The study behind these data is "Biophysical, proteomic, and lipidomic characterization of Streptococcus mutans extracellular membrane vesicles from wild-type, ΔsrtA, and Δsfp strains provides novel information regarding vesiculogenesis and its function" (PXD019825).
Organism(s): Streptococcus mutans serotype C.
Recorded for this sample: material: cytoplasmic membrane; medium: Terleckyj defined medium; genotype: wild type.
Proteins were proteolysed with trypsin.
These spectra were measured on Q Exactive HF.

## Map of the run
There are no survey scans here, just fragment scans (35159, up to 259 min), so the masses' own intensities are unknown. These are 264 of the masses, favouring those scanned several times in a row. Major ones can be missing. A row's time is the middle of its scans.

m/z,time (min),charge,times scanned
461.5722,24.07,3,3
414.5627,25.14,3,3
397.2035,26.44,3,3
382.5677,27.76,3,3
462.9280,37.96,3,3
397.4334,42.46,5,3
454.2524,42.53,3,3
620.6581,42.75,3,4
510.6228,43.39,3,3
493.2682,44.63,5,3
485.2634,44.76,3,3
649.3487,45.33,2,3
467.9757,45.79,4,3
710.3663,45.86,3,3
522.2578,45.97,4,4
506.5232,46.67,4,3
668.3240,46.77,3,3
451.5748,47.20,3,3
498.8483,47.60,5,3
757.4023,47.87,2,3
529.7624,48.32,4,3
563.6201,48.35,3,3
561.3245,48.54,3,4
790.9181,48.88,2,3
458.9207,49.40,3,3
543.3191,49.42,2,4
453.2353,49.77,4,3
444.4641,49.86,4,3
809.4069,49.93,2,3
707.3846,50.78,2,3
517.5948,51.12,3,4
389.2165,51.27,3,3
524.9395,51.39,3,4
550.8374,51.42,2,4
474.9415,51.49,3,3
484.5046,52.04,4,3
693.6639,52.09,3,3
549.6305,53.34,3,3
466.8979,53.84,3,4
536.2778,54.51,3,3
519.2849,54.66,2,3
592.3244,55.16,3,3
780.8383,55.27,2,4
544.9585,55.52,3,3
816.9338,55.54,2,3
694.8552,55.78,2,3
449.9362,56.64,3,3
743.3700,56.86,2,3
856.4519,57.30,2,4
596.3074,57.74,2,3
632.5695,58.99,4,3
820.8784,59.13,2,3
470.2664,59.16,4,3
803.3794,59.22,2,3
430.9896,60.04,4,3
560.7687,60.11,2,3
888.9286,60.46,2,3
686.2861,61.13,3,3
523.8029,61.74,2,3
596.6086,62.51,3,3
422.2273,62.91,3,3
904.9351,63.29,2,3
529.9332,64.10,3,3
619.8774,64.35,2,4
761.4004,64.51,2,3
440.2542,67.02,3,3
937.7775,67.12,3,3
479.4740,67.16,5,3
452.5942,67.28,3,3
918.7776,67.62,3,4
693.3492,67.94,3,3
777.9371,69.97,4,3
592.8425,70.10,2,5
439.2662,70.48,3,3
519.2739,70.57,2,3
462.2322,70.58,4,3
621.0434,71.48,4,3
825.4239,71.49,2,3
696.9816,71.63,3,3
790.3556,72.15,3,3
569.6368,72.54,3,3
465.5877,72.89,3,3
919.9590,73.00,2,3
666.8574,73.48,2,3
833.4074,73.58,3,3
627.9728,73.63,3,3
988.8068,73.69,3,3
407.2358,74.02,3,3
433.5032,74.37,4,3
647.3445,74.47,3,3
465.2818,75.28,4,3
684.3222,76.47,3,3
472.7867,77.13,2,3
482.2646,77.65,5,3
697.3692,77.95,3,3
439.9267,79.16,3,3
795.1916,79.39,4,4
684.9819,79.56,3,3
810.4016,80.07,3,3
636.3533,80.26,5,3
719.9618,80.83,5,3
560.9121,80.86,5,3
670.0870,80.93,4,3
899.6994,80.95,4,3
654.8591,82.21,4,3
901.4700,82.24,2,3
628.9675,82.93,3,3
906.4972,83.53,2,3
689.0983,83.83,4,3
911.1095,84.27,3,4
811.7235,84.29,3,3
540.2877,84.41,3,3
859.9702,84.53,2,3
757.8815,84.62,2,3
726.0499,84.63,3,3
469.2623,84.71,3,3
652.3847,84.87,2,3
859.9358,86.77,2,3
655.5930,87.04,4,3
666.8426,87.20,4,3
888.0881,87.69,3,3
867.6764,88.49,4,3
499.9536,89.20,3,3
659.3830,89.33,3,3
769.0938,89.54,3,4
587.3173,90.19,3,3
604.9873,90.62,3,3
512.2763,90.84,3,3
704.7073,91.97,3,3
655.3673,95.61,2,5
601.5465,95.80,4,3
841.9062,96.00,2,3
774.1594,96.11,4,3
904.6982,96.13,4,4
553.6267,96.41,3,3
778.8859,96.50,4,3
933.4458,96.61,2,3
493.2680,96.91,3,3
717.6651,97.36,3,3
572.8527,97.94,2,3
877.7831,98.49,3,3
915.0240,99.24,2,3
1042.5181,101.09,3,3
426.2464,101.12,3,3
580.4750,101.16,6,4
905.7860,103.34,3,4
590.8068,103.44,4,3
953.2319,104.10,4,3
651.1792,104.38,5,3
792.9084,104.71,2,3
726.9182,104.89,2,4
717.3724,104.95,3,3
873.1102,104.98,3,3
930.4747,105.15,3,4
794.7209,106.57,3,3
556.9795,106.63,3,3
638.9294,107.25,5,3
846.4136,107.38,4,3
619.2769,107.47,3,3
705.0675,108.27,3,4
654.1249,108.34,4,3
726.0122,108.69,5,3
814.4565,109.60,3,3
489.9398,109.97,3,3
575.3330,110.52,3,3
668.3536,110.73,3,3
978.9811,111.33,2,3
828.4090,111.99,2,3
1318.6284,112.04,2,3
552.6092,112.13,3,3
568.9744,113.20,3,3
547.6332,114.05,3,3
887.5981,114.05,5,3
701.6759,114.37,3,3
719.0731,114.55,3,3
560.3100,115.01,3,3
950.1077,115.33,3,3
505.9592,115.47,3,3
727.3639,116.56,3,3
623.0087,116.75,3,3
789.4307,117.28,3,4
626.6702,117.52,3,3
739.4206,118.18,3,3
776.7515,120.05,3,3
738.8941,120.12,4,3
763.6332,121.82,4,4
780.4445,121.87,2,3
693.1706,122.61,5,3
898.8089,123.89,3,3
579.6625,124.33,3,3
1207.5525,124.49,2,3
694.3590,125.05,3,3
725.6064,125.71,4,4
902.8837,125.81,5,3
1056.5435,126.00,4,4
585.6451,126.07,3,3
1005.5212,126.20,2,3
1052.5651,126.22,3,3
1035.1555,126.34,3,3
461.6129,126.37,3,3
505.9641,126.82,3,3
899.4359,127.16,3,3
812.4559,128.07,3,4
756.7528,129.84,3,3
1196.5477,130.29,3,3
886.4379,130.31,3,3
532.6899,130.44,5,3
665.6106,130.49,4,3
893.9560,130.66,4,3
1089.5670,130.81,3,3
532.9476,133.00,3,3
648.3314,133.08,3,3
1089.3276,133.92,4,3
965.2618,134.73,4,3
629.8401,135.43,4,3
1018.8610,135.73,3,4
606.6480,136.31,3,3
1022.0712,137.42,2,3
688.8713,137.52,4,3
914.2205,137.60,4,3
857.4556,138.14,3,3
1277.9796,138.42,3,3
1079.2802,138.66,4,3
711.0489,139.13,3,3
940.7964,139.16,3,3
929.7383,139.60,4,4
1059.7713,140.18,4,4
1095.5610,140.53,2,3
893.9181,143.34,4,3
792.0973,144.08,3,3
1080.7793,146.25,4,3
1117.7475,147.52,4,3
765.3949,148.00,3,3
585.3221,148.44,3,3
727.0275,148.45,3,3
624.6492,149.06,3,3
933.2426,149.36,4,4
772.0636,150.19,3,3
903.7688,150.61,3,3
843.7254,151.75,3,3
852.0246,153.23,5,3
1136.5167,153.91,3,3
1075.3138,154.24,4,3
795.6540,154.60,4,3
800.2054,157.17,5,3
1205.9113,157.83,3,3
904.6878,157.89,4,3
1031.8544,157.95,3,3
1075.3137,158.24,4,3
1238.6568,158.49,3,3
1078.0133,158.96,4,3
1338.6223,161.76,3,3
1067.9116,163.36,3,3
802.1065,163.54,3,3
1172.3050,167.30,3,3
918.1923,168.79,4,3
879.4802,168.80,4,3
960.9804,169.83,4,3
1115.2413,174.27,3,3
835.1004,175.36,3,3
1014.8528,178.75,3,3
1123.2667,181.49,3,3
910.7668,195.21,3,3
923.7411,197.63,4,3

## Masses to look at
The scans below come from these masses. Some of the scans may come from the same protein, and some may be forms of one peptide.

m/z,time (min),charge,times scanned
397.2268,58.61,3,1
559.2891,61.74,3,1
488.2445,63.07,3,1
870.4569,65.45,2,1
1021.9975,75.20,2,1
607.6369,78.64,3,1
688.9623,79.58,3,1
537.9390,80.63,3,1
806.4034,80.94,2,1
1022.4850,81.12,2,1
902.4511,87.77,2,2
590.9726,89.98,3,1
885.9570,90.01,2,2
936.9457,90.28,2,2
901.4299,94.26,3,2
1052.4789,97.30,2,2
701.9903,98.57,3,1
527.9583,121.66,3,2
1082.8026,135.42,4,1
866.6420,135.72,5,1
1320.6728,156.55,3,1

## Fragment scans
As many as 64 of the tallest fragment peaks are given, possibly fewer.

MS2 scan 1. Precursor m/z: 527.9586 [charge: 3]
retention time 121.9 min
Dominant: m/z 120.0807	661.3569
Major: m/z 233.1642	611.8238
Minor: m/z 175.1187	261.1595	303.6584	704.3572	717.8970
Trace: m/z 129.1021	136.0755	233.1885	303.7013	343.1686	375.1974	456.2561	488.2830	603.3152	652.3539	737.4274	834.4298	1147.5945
Likeliest peptide: FLVAQALLSELAER + a sodium ion in place of a proton (+21.982 Da) (site open), 40%
Fragment ions:
y1: 175.1187
y3: 375.1974
y4: 488.2830
y11++: 611.8238
y12++: 661.3569
y13++: 717.8970
b2: 261.1595
y11-NH3++: 603.3152
y12-H2O++: 652.3539
a2: 233.1642
Imm-F: 120.0807

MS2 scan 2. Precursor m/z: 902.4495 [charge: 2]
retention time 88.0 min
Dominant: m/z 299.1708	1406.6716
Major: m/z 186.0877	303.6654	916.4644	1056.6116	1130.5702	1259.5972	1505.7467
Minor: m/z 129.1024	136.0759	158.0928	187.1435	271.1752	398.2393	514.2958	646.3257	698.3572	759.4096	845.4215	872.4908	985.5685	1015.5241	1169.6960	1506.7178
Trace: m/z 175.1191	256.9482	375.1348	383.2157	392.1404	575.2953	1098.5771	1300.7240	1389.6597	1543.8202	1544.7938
Likeliest peptide: NALVFEDVAFSVEHAR, 90%
Fragment ions:
y1: 175.1191
y3: 383.2157
y6: 698.3572
y7: 845.4215
y8: 916.4644
y9: 1015.5241
y10: 1130.5702
y11: 1259.5972
y12: 1406.6716
y13: 1505.7467
b2: 186.0877
b3: 299.1708
b4: 398.2393
y12-NH3: 1389.6597
a2: 158.0928
a3: 271.1752

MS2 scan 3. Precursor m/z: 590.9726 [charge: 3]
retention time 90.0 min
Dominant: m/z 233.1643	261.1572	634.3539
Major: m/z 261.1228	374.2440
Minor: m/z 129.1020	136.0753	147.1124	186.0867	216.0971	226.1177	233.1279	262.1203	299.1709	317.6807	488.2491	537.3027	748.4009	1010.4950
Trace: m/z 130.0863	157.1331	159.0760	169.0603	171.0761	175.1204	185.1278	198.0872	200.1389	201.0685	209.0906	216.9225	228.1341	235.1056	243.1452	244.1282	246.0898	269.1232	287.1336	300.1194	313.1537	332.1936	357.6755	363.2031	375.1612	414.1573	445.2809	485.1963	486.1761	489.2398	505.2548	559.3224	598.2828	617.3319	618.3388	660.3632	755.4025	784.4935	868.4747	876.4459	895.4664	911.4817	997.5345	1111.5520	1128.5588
Likeliest peptide: FLIANTTDFNPYINK, 99%
Fragment ions:
y1: 147.1124
y4: 537.3027
y5: 634.3539
y5++: 317.6807
y6: 748.4009
y7: 895.4664
y8: 1010.4950
y9: 1111.5520
b2: 261.1572
b3: 374.2440
b4: 445.2809
b5: 559.3224
b6: 660.3632
b8: 876.4459
y1-H2O: 129.1020
y1-NH3: 130.0863
y2-NH3: 244.1282
y5-NH3: 617.3319
y10-NH3++: 598.2828
b2-H2O: 243.1452
a2: 233.1643
IA-CO internal: 157.1331
IA internal: 185.1278
AN internal: 186.0867
NT-H2O internal: 198.0872
IN-CO internal: 200.1389
NT internal: 216.0971
IN internal: 228.1341
PY-CO internal: 233.1279
PY internal: 261.1228
FN internal: 262.1203
ANT-H2O internal: 269.1232
ANT internal: 287.1336
IAN internal: 299.1709
NPYI internal: 488.2491
Imm-Y: 136.0753
Probable second peptide in the scan: MNIGQVMELHLGMAAR, charge 3, m/z 590.96; its peaks: y1 175.1204, b2 246.0898, y5 505.2548, y6 618.3388, y7 755.4025, y10 1128.5588

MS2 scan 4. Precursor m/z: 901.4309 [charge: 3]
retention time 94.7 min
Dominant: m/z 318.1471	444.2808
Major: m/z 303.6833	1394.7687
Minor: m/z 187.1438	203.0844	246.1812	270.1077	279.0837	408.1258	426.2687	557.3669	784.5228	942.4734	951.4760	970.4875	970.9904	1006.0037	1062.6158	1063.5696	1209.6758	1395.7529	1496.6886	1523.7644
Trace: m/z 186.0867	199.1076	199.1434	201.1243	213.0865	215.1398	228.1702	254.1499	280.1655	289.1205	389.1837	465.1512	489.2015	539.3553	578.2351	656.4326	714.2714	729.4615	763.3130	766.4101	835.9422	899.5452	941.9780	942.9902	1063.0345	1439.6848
Likeliest peptide: GIM(ox)MENAGPDFEGQFYDKVLPTVK, 95%
Fragment ions:
y2: 246.1812
y4: 444.2808
y5: 557.3669
y6: 656.4326
y7: 784.5228
y8: 899.5452
y9: 1062.6158
y10: 1209.6758
y12: 1394.7687
y14++: 835.9422
y16++: 941.9780
y17++: 970.4875
y18++: 1006.0037
y19++: 1063.0345
b3: 318.1471
b5: 578.2351
b7: 763.3130
y2-H2O: 228.1702
y4-H2O: 426.2687
y5-H2O: 539.3553
b3-CH4SO: 254.1499
NA internal: 186.0867
PT internal: 199.1076
TV internal: 201.1243
PD internal: 213.0865
GPD internal: 270.1077
M(ox)M internal: 279.0837
M(ox)ME internal: 408.1258
y17++ M+1: 970.9904

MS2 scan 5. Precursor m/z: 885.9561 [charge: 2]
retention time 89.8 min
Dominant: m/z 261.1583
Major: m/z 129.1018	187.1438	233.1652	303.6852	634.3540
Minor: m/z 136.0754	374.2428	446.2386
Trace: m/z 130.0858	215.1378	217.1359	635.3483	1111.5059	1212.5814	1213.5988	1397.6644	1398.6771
Same neutral mass as scan 3, at another charge and at about the same time. Recurring here: scan 3's b2, b3 and y5.
Likeliest peptide: FLIANTTDFNPYINK, 90%
Fragment ions:
y5: 634.3540
y10: 1212.5814
b2: 261.1583
b3: 374.2428
b12: 1397.6644
y1-H2O: 129.1018
y1-NH3: 130.0858
a2: 233.1652
Imm-Y: 136.0754
b12 M+1: 1398.6771

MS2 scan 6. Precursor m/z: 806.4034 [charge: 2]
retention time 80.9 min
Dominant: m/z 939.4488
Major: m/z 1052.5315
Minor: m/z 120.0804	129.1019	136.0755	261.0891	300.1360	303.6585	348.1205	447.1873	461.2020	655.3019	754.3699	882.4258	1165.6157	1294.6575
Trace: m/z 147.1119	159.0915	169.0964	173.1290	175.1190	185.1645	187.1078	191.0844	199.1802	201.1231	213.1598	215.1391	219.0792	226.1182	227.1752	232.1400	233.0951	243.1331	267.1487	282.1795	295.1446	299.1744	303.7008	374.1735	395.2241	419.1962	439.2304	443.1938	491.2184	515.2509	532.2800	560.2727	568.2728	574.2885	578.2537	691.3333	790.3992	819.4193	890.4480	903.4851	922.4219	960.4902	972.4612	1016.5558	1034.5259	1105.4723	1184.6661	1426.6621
Likeliest peptide: VSMEILGQVSETYR, 99%
Fragment ions:
y1: 175.1190
y3: 439.2304
y4: 568.2728
y5: 655.3019
y6: 754.3699
y7: 882.4258
y8: 939.4488
y9: 1052.5315
y10: 1165.6157
y11: 1294.6575
b2: 187.1078
b4: 447.1873
b5: 560.2727
y8-NH3: 922.4219
y9-H2O: 1034.5259
b2-H2O: 169.0964
b3-H2O: 300.1360
a4: 419.1962
a5: 532.2800
SM-CO internal: 191.0844
IL-CO internal: 199.1802
EI-CO internal: 215.1391
SM internal: 219.0792
IL internal: 227.1752
ME-CO internal: 233.0951
EI internal: 243.1331
ME internal: 261.0891
SME internal: 348.1205
MEI internal: 374.1735
SMEI internal: 461.2020
Imm-Y: 136.0755

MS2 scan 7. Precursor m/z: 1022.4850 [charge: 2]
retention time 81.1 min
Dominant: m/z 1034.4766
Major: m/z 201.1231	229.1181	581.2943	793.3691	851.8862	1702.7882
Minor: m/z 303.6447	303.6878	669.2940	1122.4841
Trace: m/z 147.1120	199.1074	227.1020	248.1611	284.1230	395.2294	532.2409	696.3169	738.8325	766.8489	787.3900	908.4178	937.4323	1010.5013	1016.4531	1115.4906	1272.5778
Likeliest peptide: DLLPEGFTHPGSPN(deam)GEFTK, 99%
Fragment ions:
y1: 147.1120
y2: 248.1611
y3: 395.2294
y5: 581.2943
y6: 696.3169
y7: 793.3691
y9: 937.4323
y10: 1034.4766
y12: 1272.5778
y14++: 738.8325
y16: 1702.7882
y16++: 851.8862
y17++: 908.4178
b2: 229.1181
b9: 1010.5013
y10-H2O: 1016.4531
a2: 201.1231
PE-CO internal: 199.1074
PE internal: 227.1020
PEG internal: 284.1230
PEGFT internal: 532.2409
PEGFTH internal: 669.2940

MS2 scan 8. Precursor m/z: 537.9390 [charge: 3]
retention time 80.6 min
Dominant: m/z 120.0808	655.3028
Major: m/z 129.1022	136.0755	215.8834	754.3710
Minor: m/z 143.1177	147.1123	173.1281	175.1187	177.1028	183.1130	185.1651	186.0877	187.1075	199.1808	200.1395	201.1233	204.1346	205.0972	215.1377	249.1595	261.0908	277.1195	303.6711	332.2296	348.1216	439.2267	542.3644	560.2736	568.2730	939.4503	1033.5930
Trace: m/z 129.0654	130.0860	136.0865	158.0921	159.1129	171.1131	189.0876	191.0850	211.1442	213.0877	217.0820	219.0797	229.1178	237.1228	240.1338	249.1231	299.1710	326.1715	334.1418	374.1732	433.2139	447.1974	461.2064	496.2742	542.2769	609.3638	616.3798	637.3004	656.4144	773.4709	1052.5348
The same neutral mass as scan 6, in a different charge state and at about the same time. Recurring here: scan 6's b5, y1, y3, y4, y5, y6, y8 and y9.
Likeliest peptide: VSMEILGQVSETYR, 99%
Fragment ions:
y1: 175.1187
y3: 439.2267
y4: 568.2730
y5: 655.3028
y6: 754.3710
y8: 939.4503
y9: 1052.5348
b2: 187.1075
b5: 560.2736
y1-NH3: 158.0921
a2: 159.1129
LGQ internal: 299.1710
SME internal: 348.1216
MEI internal: 374.1732
SMEI internal: 461.2064
Imm-Y: 136.0755

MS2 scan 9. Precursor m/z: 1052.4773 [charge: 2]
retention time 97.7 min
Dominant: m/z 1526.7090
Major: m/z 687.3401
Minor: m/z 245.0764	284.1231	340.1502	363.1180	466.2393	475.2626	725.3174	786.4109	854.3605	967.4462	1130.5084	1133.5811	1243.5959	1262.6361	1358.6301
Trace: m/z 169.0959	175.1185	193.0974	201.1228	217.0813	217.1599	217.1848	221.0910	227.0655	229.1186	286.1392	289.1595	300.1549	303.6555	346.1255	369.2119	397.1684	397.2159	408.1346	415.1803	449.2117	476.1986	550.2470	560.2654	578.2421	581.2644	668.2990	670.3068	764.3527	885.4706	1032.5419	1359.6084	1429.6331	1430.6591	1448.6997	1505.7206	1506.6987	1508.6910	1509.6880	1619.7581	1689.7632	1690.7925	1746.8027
Likeliest peptide: EDLGYPADLYLEGSDQYR, 99%
Fragment ions:
y1: 175.1185
y3: 466.2393
y4: 581.2644
y5: 668.2990
y6: 725.3174
y7: 854.3605
y8: 967.4462
y9: 1130.5084
y10: 1243.5959
y11: 1358.6301
y13: 1526.7090
y14: 1689.7632
y15: 1746.8027
b2: 245.0764
b4: 415.1803
b5: 578.2421
y3-NH3: 449.2117
y13-H2O: 1508.6910
y13-NH3: 1509.6880
b2-H2O: 227.0655
b3-H2O: 340.1502
b4-H2O: 397.1684
a2: 217.0813
a5: 550.2470
PA internal: 169.0959
GY-CO internal: 193.0974
GY internal: 221.0910
PAD internal: 284.1231
DLG internal: 286.1392
Probable second peptide in the scan: VEADANGWETFVVPDSVGGR, charge 2, m/z 1053.00; its peaks: b2 229.1186, y3 289.1595, b3 300.1549, y5 475.2626, y7 687.3401, y8 786.4109, y9 885.4706, y10 1032.5419, y12 1262.6361

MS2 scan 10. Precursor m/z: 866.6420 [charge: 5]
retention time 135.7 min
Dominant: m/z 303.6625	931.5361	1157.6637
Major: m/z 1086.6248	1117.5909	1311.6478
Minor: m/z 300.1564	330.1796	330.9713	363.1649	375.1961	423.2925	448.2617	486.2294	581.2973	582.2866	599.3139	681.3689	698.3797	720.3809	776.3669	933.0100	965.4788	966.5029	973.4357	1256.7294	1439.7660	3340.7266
Likeliest peptide: QTGAQIVC(cam)DFEGQTLLDALDYQPLLVKPNNHELEAIFK isolated at M+1, 50%; alternatively QTGAQIVC(cam)DFEGQ(deam)TLLDALDYQPLLVKPNNHELEAIFK, 5%; alternatively QTGAQIVC(cam)DFEGQTLLDALDYQ(deam)PLLVKPNNHELEAIFK, 5%
The 1 Da shift has two readings: isotope or deamidation.
Fragment ions, assuming the first:
y11: 1311.6478
y12: 1439.7660
y12++: 720.3809
y16++: 931.5361
b5: 486.2294
b6: 599.3139
b7: 698.3797
b9: 973.4357
b6-H2O: 581.2973
b6-NH3: 582.2866
LDA internal: 300.1564
PLLV internal: 423.2925

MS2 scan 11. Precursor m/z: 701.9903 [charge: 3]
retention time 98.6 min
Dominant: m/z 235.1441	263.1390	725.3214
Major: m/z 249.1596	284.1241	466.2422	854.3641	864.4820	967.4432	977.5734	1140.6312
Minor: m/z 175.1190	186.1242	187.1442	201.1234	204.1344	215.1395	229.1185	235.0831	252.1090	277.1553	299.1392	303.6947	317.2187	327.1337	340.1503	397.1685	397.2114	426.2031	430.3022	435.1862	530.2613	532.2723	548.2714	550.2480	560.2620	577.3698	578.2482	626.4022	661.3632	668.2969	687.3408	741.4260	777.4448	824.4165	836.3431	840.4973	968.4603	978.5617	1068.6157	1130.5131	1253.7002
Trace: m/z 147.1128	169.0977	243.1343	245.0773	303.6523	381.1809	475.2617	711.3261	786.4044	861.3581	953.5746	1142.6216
The same neutral mass as scan 9, at another charge. Recurring here: that scan's b5, y1, y3, y5, y6, y7, y8 and y9.
Likeliest peptide: EDLGYPADLYLEGSDQYR, 99%
Fragment ions:
y1: 175.1190
y3: 466.2422
y5: 668.2969
y6: 725.3214
y7: 854.3641
y8: 967.4432
y9: 1130.5131
b2: 245.0773
b5: 578.2482
b8: 861.3581
y7-H2O: 836.3431
b3-H2O: 340.1503
b4-H2O: 397.1685
a5: 550.2480
PAD internal: 284.1241
PADL internal: 397.2114
Probable second peptide in the scan: VYYISAEFLIGK, charge 2, m/z 701.89; its peaks: y1 147.1128, y2 204.1344, b2 263.1390, y3 317.2187, b3 426.2031, y4 430.3022, y5 577.3698, y8 864.4820, y9 977.5734, y10 1140.6312

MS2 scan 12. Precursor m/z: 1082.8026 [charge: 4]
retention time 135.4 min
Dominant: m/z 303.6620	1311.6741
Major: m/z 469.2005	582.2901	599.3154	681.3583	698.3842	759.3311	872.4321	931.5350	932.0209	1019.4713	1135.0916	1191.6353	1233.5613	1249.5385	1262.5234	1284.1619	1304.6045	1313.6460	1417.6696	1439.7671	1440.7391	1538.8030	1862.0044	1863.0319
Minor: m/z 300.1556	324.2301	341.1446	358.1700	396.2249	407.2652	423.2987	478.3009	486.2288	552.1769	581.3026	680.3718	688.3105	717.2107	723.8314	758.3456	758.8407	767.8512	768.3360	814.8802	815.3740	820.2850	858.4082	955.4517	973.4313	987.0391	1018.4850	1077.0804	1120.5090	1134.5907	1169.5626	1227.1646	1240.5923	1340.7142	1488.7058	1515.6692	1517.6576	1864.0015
Likeliest peptide: QTGAQIVC(cam)DFEGQTLLDALDYQPLLVKPNNHELEAIFK, 90%
Fragment ions:
y3: 407.2652
y4: 478.3009
y11: 1311.6741
y12: 1439.7671
y13: 1538.8030
y16++: 931.5350
y18++: 1077.0804
y19++: 1134.5907
y22++: 1284.1619
y23++: 1340.7142
b4: 358.1700
b5: 486.2288
b6: 599.3154
b7: 698.3842
b8: 858.4082
b9: 973.4313
b10: 1120.5090
b11: 1249.5385
y17-NH3++: 987.0391
b4-NH3: 341.1446
b5-NH3: 469.2005
b6-H2O: 581.3026
b6-NH3: 582.2901
b7-H2O: 680.3718
b7-NH3: 681.3583
b14-H2O: 1517.6576
LDA internal: 300.1556
C(cam)DFE internal: 552.1769
y19++ M+1: 1135.0916

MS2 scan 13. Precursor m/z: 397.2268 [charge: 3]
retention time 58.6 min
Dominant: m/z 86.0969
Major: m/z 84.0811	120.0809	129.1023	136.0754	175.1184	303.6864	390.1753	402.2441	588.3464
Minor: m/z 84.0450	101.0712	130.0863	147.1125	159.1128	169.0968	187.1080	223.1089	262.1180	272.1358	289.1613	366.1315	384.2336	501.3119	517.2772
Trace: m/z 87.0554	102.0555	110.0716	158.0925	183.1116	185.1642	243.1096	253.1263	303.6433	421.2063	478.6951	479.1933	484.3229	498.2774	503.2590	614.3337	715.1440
Likeliest peptide: FNQLVSVINR, 99%
Fragment ions:
y1: 175.1184
y2: 289.1613
y3: 402.2441
y4: 501.3119
y5: 588.3464
b2: 262.1180
b3: 390.1753
b4: 503.2590
y1-NH3: 158.0925
y2-NH3: 272.1358
y3-H2O: 384.2336
VS-CO internal: 159.1128
VS-H2O internal: 169.0968
VS internal: 187.1080
NQ internal: 243.1096
Imm-Q-NH3: 84.0450
Imm-L/I: 86.0969
Imm-N: 87.0554
Imm-Q: 101.0712
Imm-F: 120.0809

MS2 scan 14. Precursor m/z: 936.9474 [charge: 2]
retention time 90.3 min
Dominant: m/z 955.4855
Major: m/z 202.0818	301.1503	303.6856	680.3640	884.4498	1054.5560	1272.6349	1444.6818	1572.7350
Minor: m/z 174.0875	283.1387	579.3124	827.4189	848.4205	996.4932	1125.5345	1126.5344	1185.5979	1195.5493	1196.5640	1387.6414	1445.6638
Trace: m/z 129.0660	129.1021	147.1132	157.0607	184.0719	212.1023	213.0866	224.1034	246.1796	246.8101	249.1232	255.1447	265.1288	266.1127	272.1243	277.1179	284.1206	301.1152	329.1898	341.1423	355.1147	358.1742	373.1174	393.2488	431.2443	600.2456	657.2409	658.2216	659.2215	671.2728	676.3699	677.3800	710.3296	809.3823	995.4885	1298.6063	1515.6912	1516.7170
Likeliest peptide: NSVGAGDSMVAGFTGEFVK, 99%
Fragment ions:
y1: 147.1132
y2: 246.1796
y3: 393.2488
y5: 579.3124
y6: 680.3640
y7: 827.4189
y8: 884.4498
y9: 955.4855
y10: 1054.5560
y11: 1185.5979
y12: 1272.6349
y13: 1387.6414
y14: 1444.6818
y15: 1515.6912
y16: 1572.7350
b2: 202.0818
b3: 301.1503
b4: 358.1742
y1-H2O: 129.1021
b2-H2O: 184.0719
b3-H2O: 283.1387
b3-NH3: 284.1206
b4-NH3: 341.1423
b8-NH3: 671.2728
a2: 174.0875
GA internal: 129.0660
FT internal: 249.1232
EF internal: 277.1179
GAGD internal: 301.1152

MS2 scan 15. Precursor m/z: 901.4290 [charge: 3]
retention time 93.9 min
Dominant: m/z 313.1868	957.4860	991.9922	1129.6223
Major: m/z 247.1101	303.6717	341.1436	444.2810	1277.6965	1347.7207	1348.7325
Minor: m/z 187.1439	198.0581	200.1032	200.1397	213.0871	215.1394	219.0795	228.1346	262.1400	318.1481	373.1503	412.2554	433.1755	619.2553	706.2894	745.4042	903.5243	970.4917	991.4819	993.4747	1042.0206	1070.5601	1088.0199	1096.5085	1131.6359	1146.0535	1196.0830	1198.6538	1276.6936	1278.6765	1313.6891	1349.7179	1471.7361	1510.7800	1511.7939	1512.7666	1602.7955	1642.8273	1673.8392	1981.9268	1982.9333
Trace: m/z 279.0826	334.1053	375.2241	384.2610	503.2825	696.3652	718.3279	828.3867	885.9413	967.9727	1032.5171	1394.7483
The same precursor as scan 4. The peaks in common include that scan's b3, y4, y12 and y17++.
Likeliest peptide: GIM(ox)MENAGPDFEGQFYDKVLPTVK, 55%
Fragment ions:
y4: 444.2810
y12: 1394.7483
y17++: 970.4917
b3: 318.1481
y7-NH3++: 384.2610
Probable second peptide in the scan: LAQVVQENFAMSADKLPDIEQIDK, charge 3, m/z 901.47; its peaks: y2 262.1400, b3 313.1868, y3 375.2241, b4 412.2554, y4 503.2825, y6 745.4042, y8 957.4860, y11 1313.6891, y14 1602.7955, y15 1673.8392

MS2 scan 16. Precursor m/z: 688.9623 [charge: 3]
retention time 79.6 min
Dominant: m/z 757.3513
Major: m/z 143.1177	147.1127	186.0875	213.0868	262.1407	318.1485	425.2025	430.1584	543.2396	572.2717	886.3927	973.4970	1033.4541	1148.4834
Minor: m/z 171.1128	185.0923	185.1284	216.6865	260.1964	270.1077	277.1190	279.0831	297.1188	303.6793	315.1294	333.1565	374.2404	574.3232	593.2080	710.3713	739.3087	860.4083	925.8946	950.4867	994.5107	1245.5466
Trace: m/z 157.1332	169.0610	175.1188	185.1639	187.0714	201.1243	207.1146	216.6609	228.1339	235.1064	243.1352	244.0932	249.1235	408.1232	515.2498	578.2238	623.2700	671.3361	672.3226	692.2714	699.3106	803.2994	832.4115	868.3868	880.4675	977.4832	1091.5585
Compared with scan 4, the neutral mass is about 637.41 Da lighter. Shared peaks include that scan's b3 and b5. Shifted by that mass: that scan's y7 to 147.1127 (y1 here), y8 to 262.1407 (y2 here), y9 to 425.2025 (y3 here), y10 to 572.2717 (y4 here), y12 to 757.3513 (y6 here).
Likeliest peptide: GIM(ox)MENAGPDFEGQFYDK, 95%
Fragment ions:
y1: 147.1127
y2: 262.1407
y3: 425.2025
y4: 572.2717
y6: 757.3513
y7: 886.3927
y8: 1033.4541
y9: 1148.4834
y10: 1245.5466
y10++: 623.2700
b2: 171.1128
b3: 318.1485
b5: 578.2238
b6: 692.2714
y7-H2O: 868.3868
b7-CH4SO: 699.3106
b8-NH3: 803.2994
a2: 143.1177
EG-H2O internal: 169.0610
PD-CO internal: 185.0923
NA internal: 186.0875
EG internal: 187.0714
PD internal: 213.0868
EN internal: 244.0932
FE-CO internal: 249.1235
GPD internal: 270.1077
FE internal: 277.1190
M(ox)M internal: 279.0831
ENA-H2O internal: 297.1188
ENA internal: 315.1294
GQF internal: 333.1565
M(ox)ME internal: 408.1232

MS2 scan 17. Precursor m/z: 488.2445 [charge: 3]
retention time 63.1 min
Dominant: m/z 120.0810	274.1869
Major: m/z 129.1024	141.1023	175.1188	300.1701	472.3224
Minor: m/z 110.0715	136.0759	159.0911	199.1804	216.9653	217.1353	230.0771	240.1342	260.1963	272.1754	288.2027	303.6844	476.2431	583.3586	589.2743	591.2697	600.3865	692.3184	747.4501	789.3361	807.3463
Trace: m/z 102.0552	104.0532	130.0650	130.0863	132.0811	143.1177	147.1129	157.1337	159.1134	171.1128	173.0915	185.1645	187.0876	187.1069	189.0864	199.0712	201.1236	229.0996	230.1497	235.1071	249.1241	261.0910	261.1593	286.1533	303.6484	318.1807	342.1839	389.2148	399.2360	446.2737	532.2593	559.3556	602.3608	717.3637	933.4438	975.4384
Likeliest peptide: LWVASVDTDSDVR, 99%
Fragment ions:
y1: 175.1188
y2: 274.1869
y3: 389.2148
y4: 476.2431
y5: 591.2697
y6: 692.3184
y7: 807.3463
b2: 300.1701
b3: 399.2360
y7-H2O: 789.3361
y9-H2O: 975.4384
a2: 272.1754
Imm-W: 159.0911

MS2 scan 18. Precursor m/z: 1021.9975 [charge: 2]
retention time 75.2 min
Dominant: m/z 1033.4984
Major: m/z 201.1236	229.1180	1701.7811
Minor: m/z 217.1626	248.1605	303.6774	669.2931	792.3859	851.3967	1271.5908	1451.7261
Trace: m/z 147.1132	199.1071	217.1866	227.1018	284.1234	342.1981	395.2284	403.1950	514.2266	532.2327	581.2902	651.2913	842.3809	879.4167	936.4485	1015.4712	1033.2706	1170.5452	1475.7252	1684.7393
Compared with scan 7, the neutral mass is about 0.98 Da lighter. Shared peaks include scan 7's b2, y1, y2, y3 and y5. Moved by the same mass: that scan's y7 to 792.3859, y9 to 936.4485, y10 to 1033.4984, y12 to 1271.5908, y16 to 1701.7811.
Likeliest peptide: DLLPEGFTHPGSPNGEFTK, 99%
Fragment ions:
y1: 147.1132
y2: 248.1605
y3: 395.2284
y5: 581.2902
y7: 792.3859
y8: 879.4167
y9: 936.4485
y10: 1033.4984
y11: 1170.5452
y12: 1271.5908
y16: 1701.7811
y16++: 851.3967
b2: 229.1180
b3: 342.1981
y10-H2O: 1015.4712
y16-NH3: 1684.7393
y16-H2O++: 842.3809
a2: 201.1236
PE-CO internal: 199.1071
PE internal: 227.1018
PEG internal: 284.1234
PEGFTH internal: 669.2931

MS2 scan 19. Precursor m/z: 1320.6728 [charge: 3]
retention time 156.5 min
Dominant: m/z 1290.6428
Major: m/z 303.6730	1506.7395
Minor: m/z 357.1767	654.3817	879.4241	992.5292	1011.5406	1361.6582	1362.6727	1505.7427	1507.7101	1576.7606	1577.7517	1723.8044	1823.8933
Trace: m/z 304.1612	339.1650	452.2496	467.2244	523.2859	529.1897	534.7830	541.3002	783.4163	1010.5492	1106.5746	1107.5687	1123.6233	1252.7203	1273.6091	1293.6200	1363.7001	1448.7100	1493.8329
Likeliest peptide: EQVLALENILQQLSQDDTVVFAGSAPSNLGNQIYER, 90%
Fragment ions:
y2: 304.1612
y3: 467.2244
y7: 879.4241
y8: 992.5292
y9: 1106.5746
y11: 1290.6428
y12: 1361.6582
y13: 1448.7100
y14: 1505.7427
y15: 1576.7606
b3: 357.1767
b5: 541.3002
b6: 654.3817
b7: 783.4163
b9: 1010.5492
b10: 1123.6233
y11-NH3: 1273.6091
b3-H2O: 339.1650
b4-H2O: 452.2496
b5-H2O: 523.2859
y9 M+1: 1107.5687
y12 M+1: 1362.6727
y14 M+1: 1506.7395
y15 M+1: 1577.7517

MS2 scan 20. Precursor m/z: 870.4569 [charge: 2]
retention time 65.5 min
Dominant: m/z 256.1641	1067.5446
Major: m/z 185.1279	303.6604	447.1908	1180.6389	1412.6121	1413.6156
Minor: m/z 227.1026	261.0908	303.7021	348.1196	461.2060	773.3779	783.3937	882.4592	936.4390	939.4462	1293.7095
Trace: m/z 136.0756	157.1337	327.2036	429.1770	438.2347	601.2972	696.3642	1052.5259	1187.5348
Against scan 8, the neutral mass is about 128.10 Da heavier. Moved by the same mass: that scan's y4 to 696.3642 (y5 here), y5 to 783.3937 (y6 here), y6 to 882.4592 (y7 here), y8 to 1067.5446 (y9 here), y9 to 1180.6389 (y10 here).
Likeliest peptide: VSMEILGQVSETYRK, 90%
Fragment ions:
y5: 696.3642
y6: 783.3937
y7: 882.4592
y9: 1067.5446
y10: 1180.6389
y11: 1293.7095
b4: 447.1908
b4-H2O: 429.1770
ME internal: 261.0908
SME internal: 348.1196
SMEI internal: 461.2060
Imm-Y: 136.0756

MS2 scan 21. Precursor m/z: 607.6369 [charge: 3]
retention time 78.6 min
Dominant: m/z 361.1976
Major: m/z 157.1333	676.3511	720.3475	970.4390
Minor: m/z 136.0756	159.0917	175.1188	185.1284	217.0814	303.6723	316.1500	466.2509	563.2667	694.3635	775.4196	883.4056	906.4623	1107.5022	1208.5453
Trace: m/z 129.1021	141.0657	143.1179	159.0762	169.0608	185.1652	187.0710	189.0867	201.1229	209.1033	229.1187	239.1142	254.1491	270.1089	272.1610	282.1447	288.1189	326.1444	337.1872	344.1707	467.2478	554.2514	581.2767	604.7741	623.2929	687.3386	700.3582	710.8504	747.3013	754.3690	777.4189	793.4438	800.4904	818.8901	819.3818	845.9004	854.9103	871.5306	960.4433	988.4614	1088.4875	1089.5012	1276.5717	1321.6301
Likeliest peptide: LASEVITHSYPFDWR, 99%
Fragment ions:
y1: 175.1188
y2: 361.1976
y4: 623.2929
y5: 720.3475
y6: 883.4056
y7: 970.4390
y8: 1107.5022
y8++: 554.2514
y9: 1208.5453
y9++: 604.7741
y10: 1321.6301
y11++: 710.8504
y13++: 818.8901
b2: 185.1284
b3: 272.1610
y2-NH3: 344.1707
y14-NH3++: 845.9004
b3-H2O: 254.1491
a2: 157.1333
AS-H2O internal: 141.0657
AS internal: 159.0762
SE-CO internal: 189.0867
EV-CO internal: 201.1229
SE internal: 217.0814
EV internal: 229.1187
TH internal: 239.1142
ASE-H2O internal: 270.1089
ASE internal: 288.1189
SEV internal: 316.1500
THS internal: 326.1444
Imm-Y: 136.0756
Imm-W: 159.0917

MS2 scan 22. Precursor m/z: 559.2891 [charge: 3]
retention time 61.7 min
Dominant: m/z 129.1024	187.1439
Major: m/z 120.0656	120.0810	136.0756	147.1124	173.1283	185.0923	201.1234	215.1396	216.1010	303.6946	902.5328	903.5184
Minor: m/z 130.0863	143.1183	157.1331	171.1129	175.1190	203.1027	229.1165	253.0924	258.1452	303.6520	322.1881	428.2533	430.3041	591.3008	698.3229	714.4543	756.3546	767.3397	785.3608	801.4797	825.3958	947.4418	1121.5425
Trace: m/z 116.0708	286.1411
Likeliest peptide: SLEAHLTVYASEEVK, 90%
Fragment ions:
y1: 147.1124
y5: 591.3008
y7: 825.3958
b2: 201.1234
y1-H2O: 129.1024
y1-NH3: 130.0863
a2: 173.1283
AHL internal: 322.1881
Imm-Y: 136.0756
Probable second peptide in the scan: TLTSGVQGLLK, charge 2, m/z 558.83; its peaks: b2 215.1396, y4 430.3041, y7 714.4543, y8 801.4797, y9 902.5328

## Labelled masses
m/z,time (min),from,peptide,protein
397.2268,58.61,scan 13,FNQLVSVINR,ileS
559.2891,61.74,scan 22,SLEAHLTVYASEEVK,ileS
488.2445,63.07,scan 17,LWVASVDTDSDVR,ileS
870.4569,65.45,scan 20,VSMEILGQVSETYRK,ileS
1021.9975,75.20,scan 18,DLLPEGFTHPGSPNGEFTK,ileS
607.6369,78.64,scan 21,LASEVITHSYPFDWR,ileS
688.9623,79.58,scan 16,GIM(ox)MENAGPDFEGQFYDK,ileS
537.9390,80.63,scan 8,VSMEILGQVSETYR,ileS
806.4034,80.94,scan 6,VSMEILGQVSETYR,ileS
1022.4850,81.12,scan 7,DLLPEGFTHPGSPN(deam)GEFTK,ileS
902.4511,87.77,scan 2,NALVFEDVAFSVEHAR,ileS
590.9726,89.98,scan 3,FLIANTTDFNPYINK,ileS
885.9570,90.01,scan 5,FLIANTTDFNPYINK,ileS
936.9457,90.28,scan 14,NSVGAGDSMVAGFTGEFVK,fxpB
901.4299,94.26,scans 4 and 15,GIM(ox)MENAGPDFEGQFYDKVLPTVK,ileS
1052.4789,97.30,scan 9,EDLGYPADLYLEGSDQYR,ileS
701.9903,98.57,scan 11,EDLGYPADLYLEGSDQYR,ileS
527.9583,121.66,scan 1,FLVAQALLSELAER with a sodium ion in place of a proton (+21.982 Da); the site is not settled (only a guess),"ileS, if the peptide is right"
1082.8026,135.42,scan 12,QTGAQIVC(cam)DFEGQTLLDALDYQPLLVKPNNHELEAIFK,fxpB
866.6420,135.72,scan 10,QTGAQIVC(cam)DFEGQTLLDALDYQPLLVKPNNHELEAIFK isolated at M+1 (only a guess),"fxpB, if the peptide is right"
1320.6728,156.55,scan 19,EQVLALENILQQLSQDDTVVFAGSAPSNLGNQIYER,fxpB

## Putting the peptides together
- Scans 2, 3, 4, 5, 6, 7, 8, 9, 11, 13, 16, 17, 18, 20, 21 and 22: 12 peptides of Isoleucine--tRNA ligase (ileS, Q8DVD3). These scans cover residues 354-377, 385-399, 502-520, 543-560, 620-647, 654-668, 685-694, 826-840 and 869-884 of its 930 residues. Scans 1 and 15 may belong here too.
- Scans 12, 14 and 19: 3 peptides of Tagatose-6-phosphate kinase (fxpB, Q8KWU0). These scans cover residues 111-146, 153-190 and 243-261 of its 303 residues. Scan 10 may belong here too.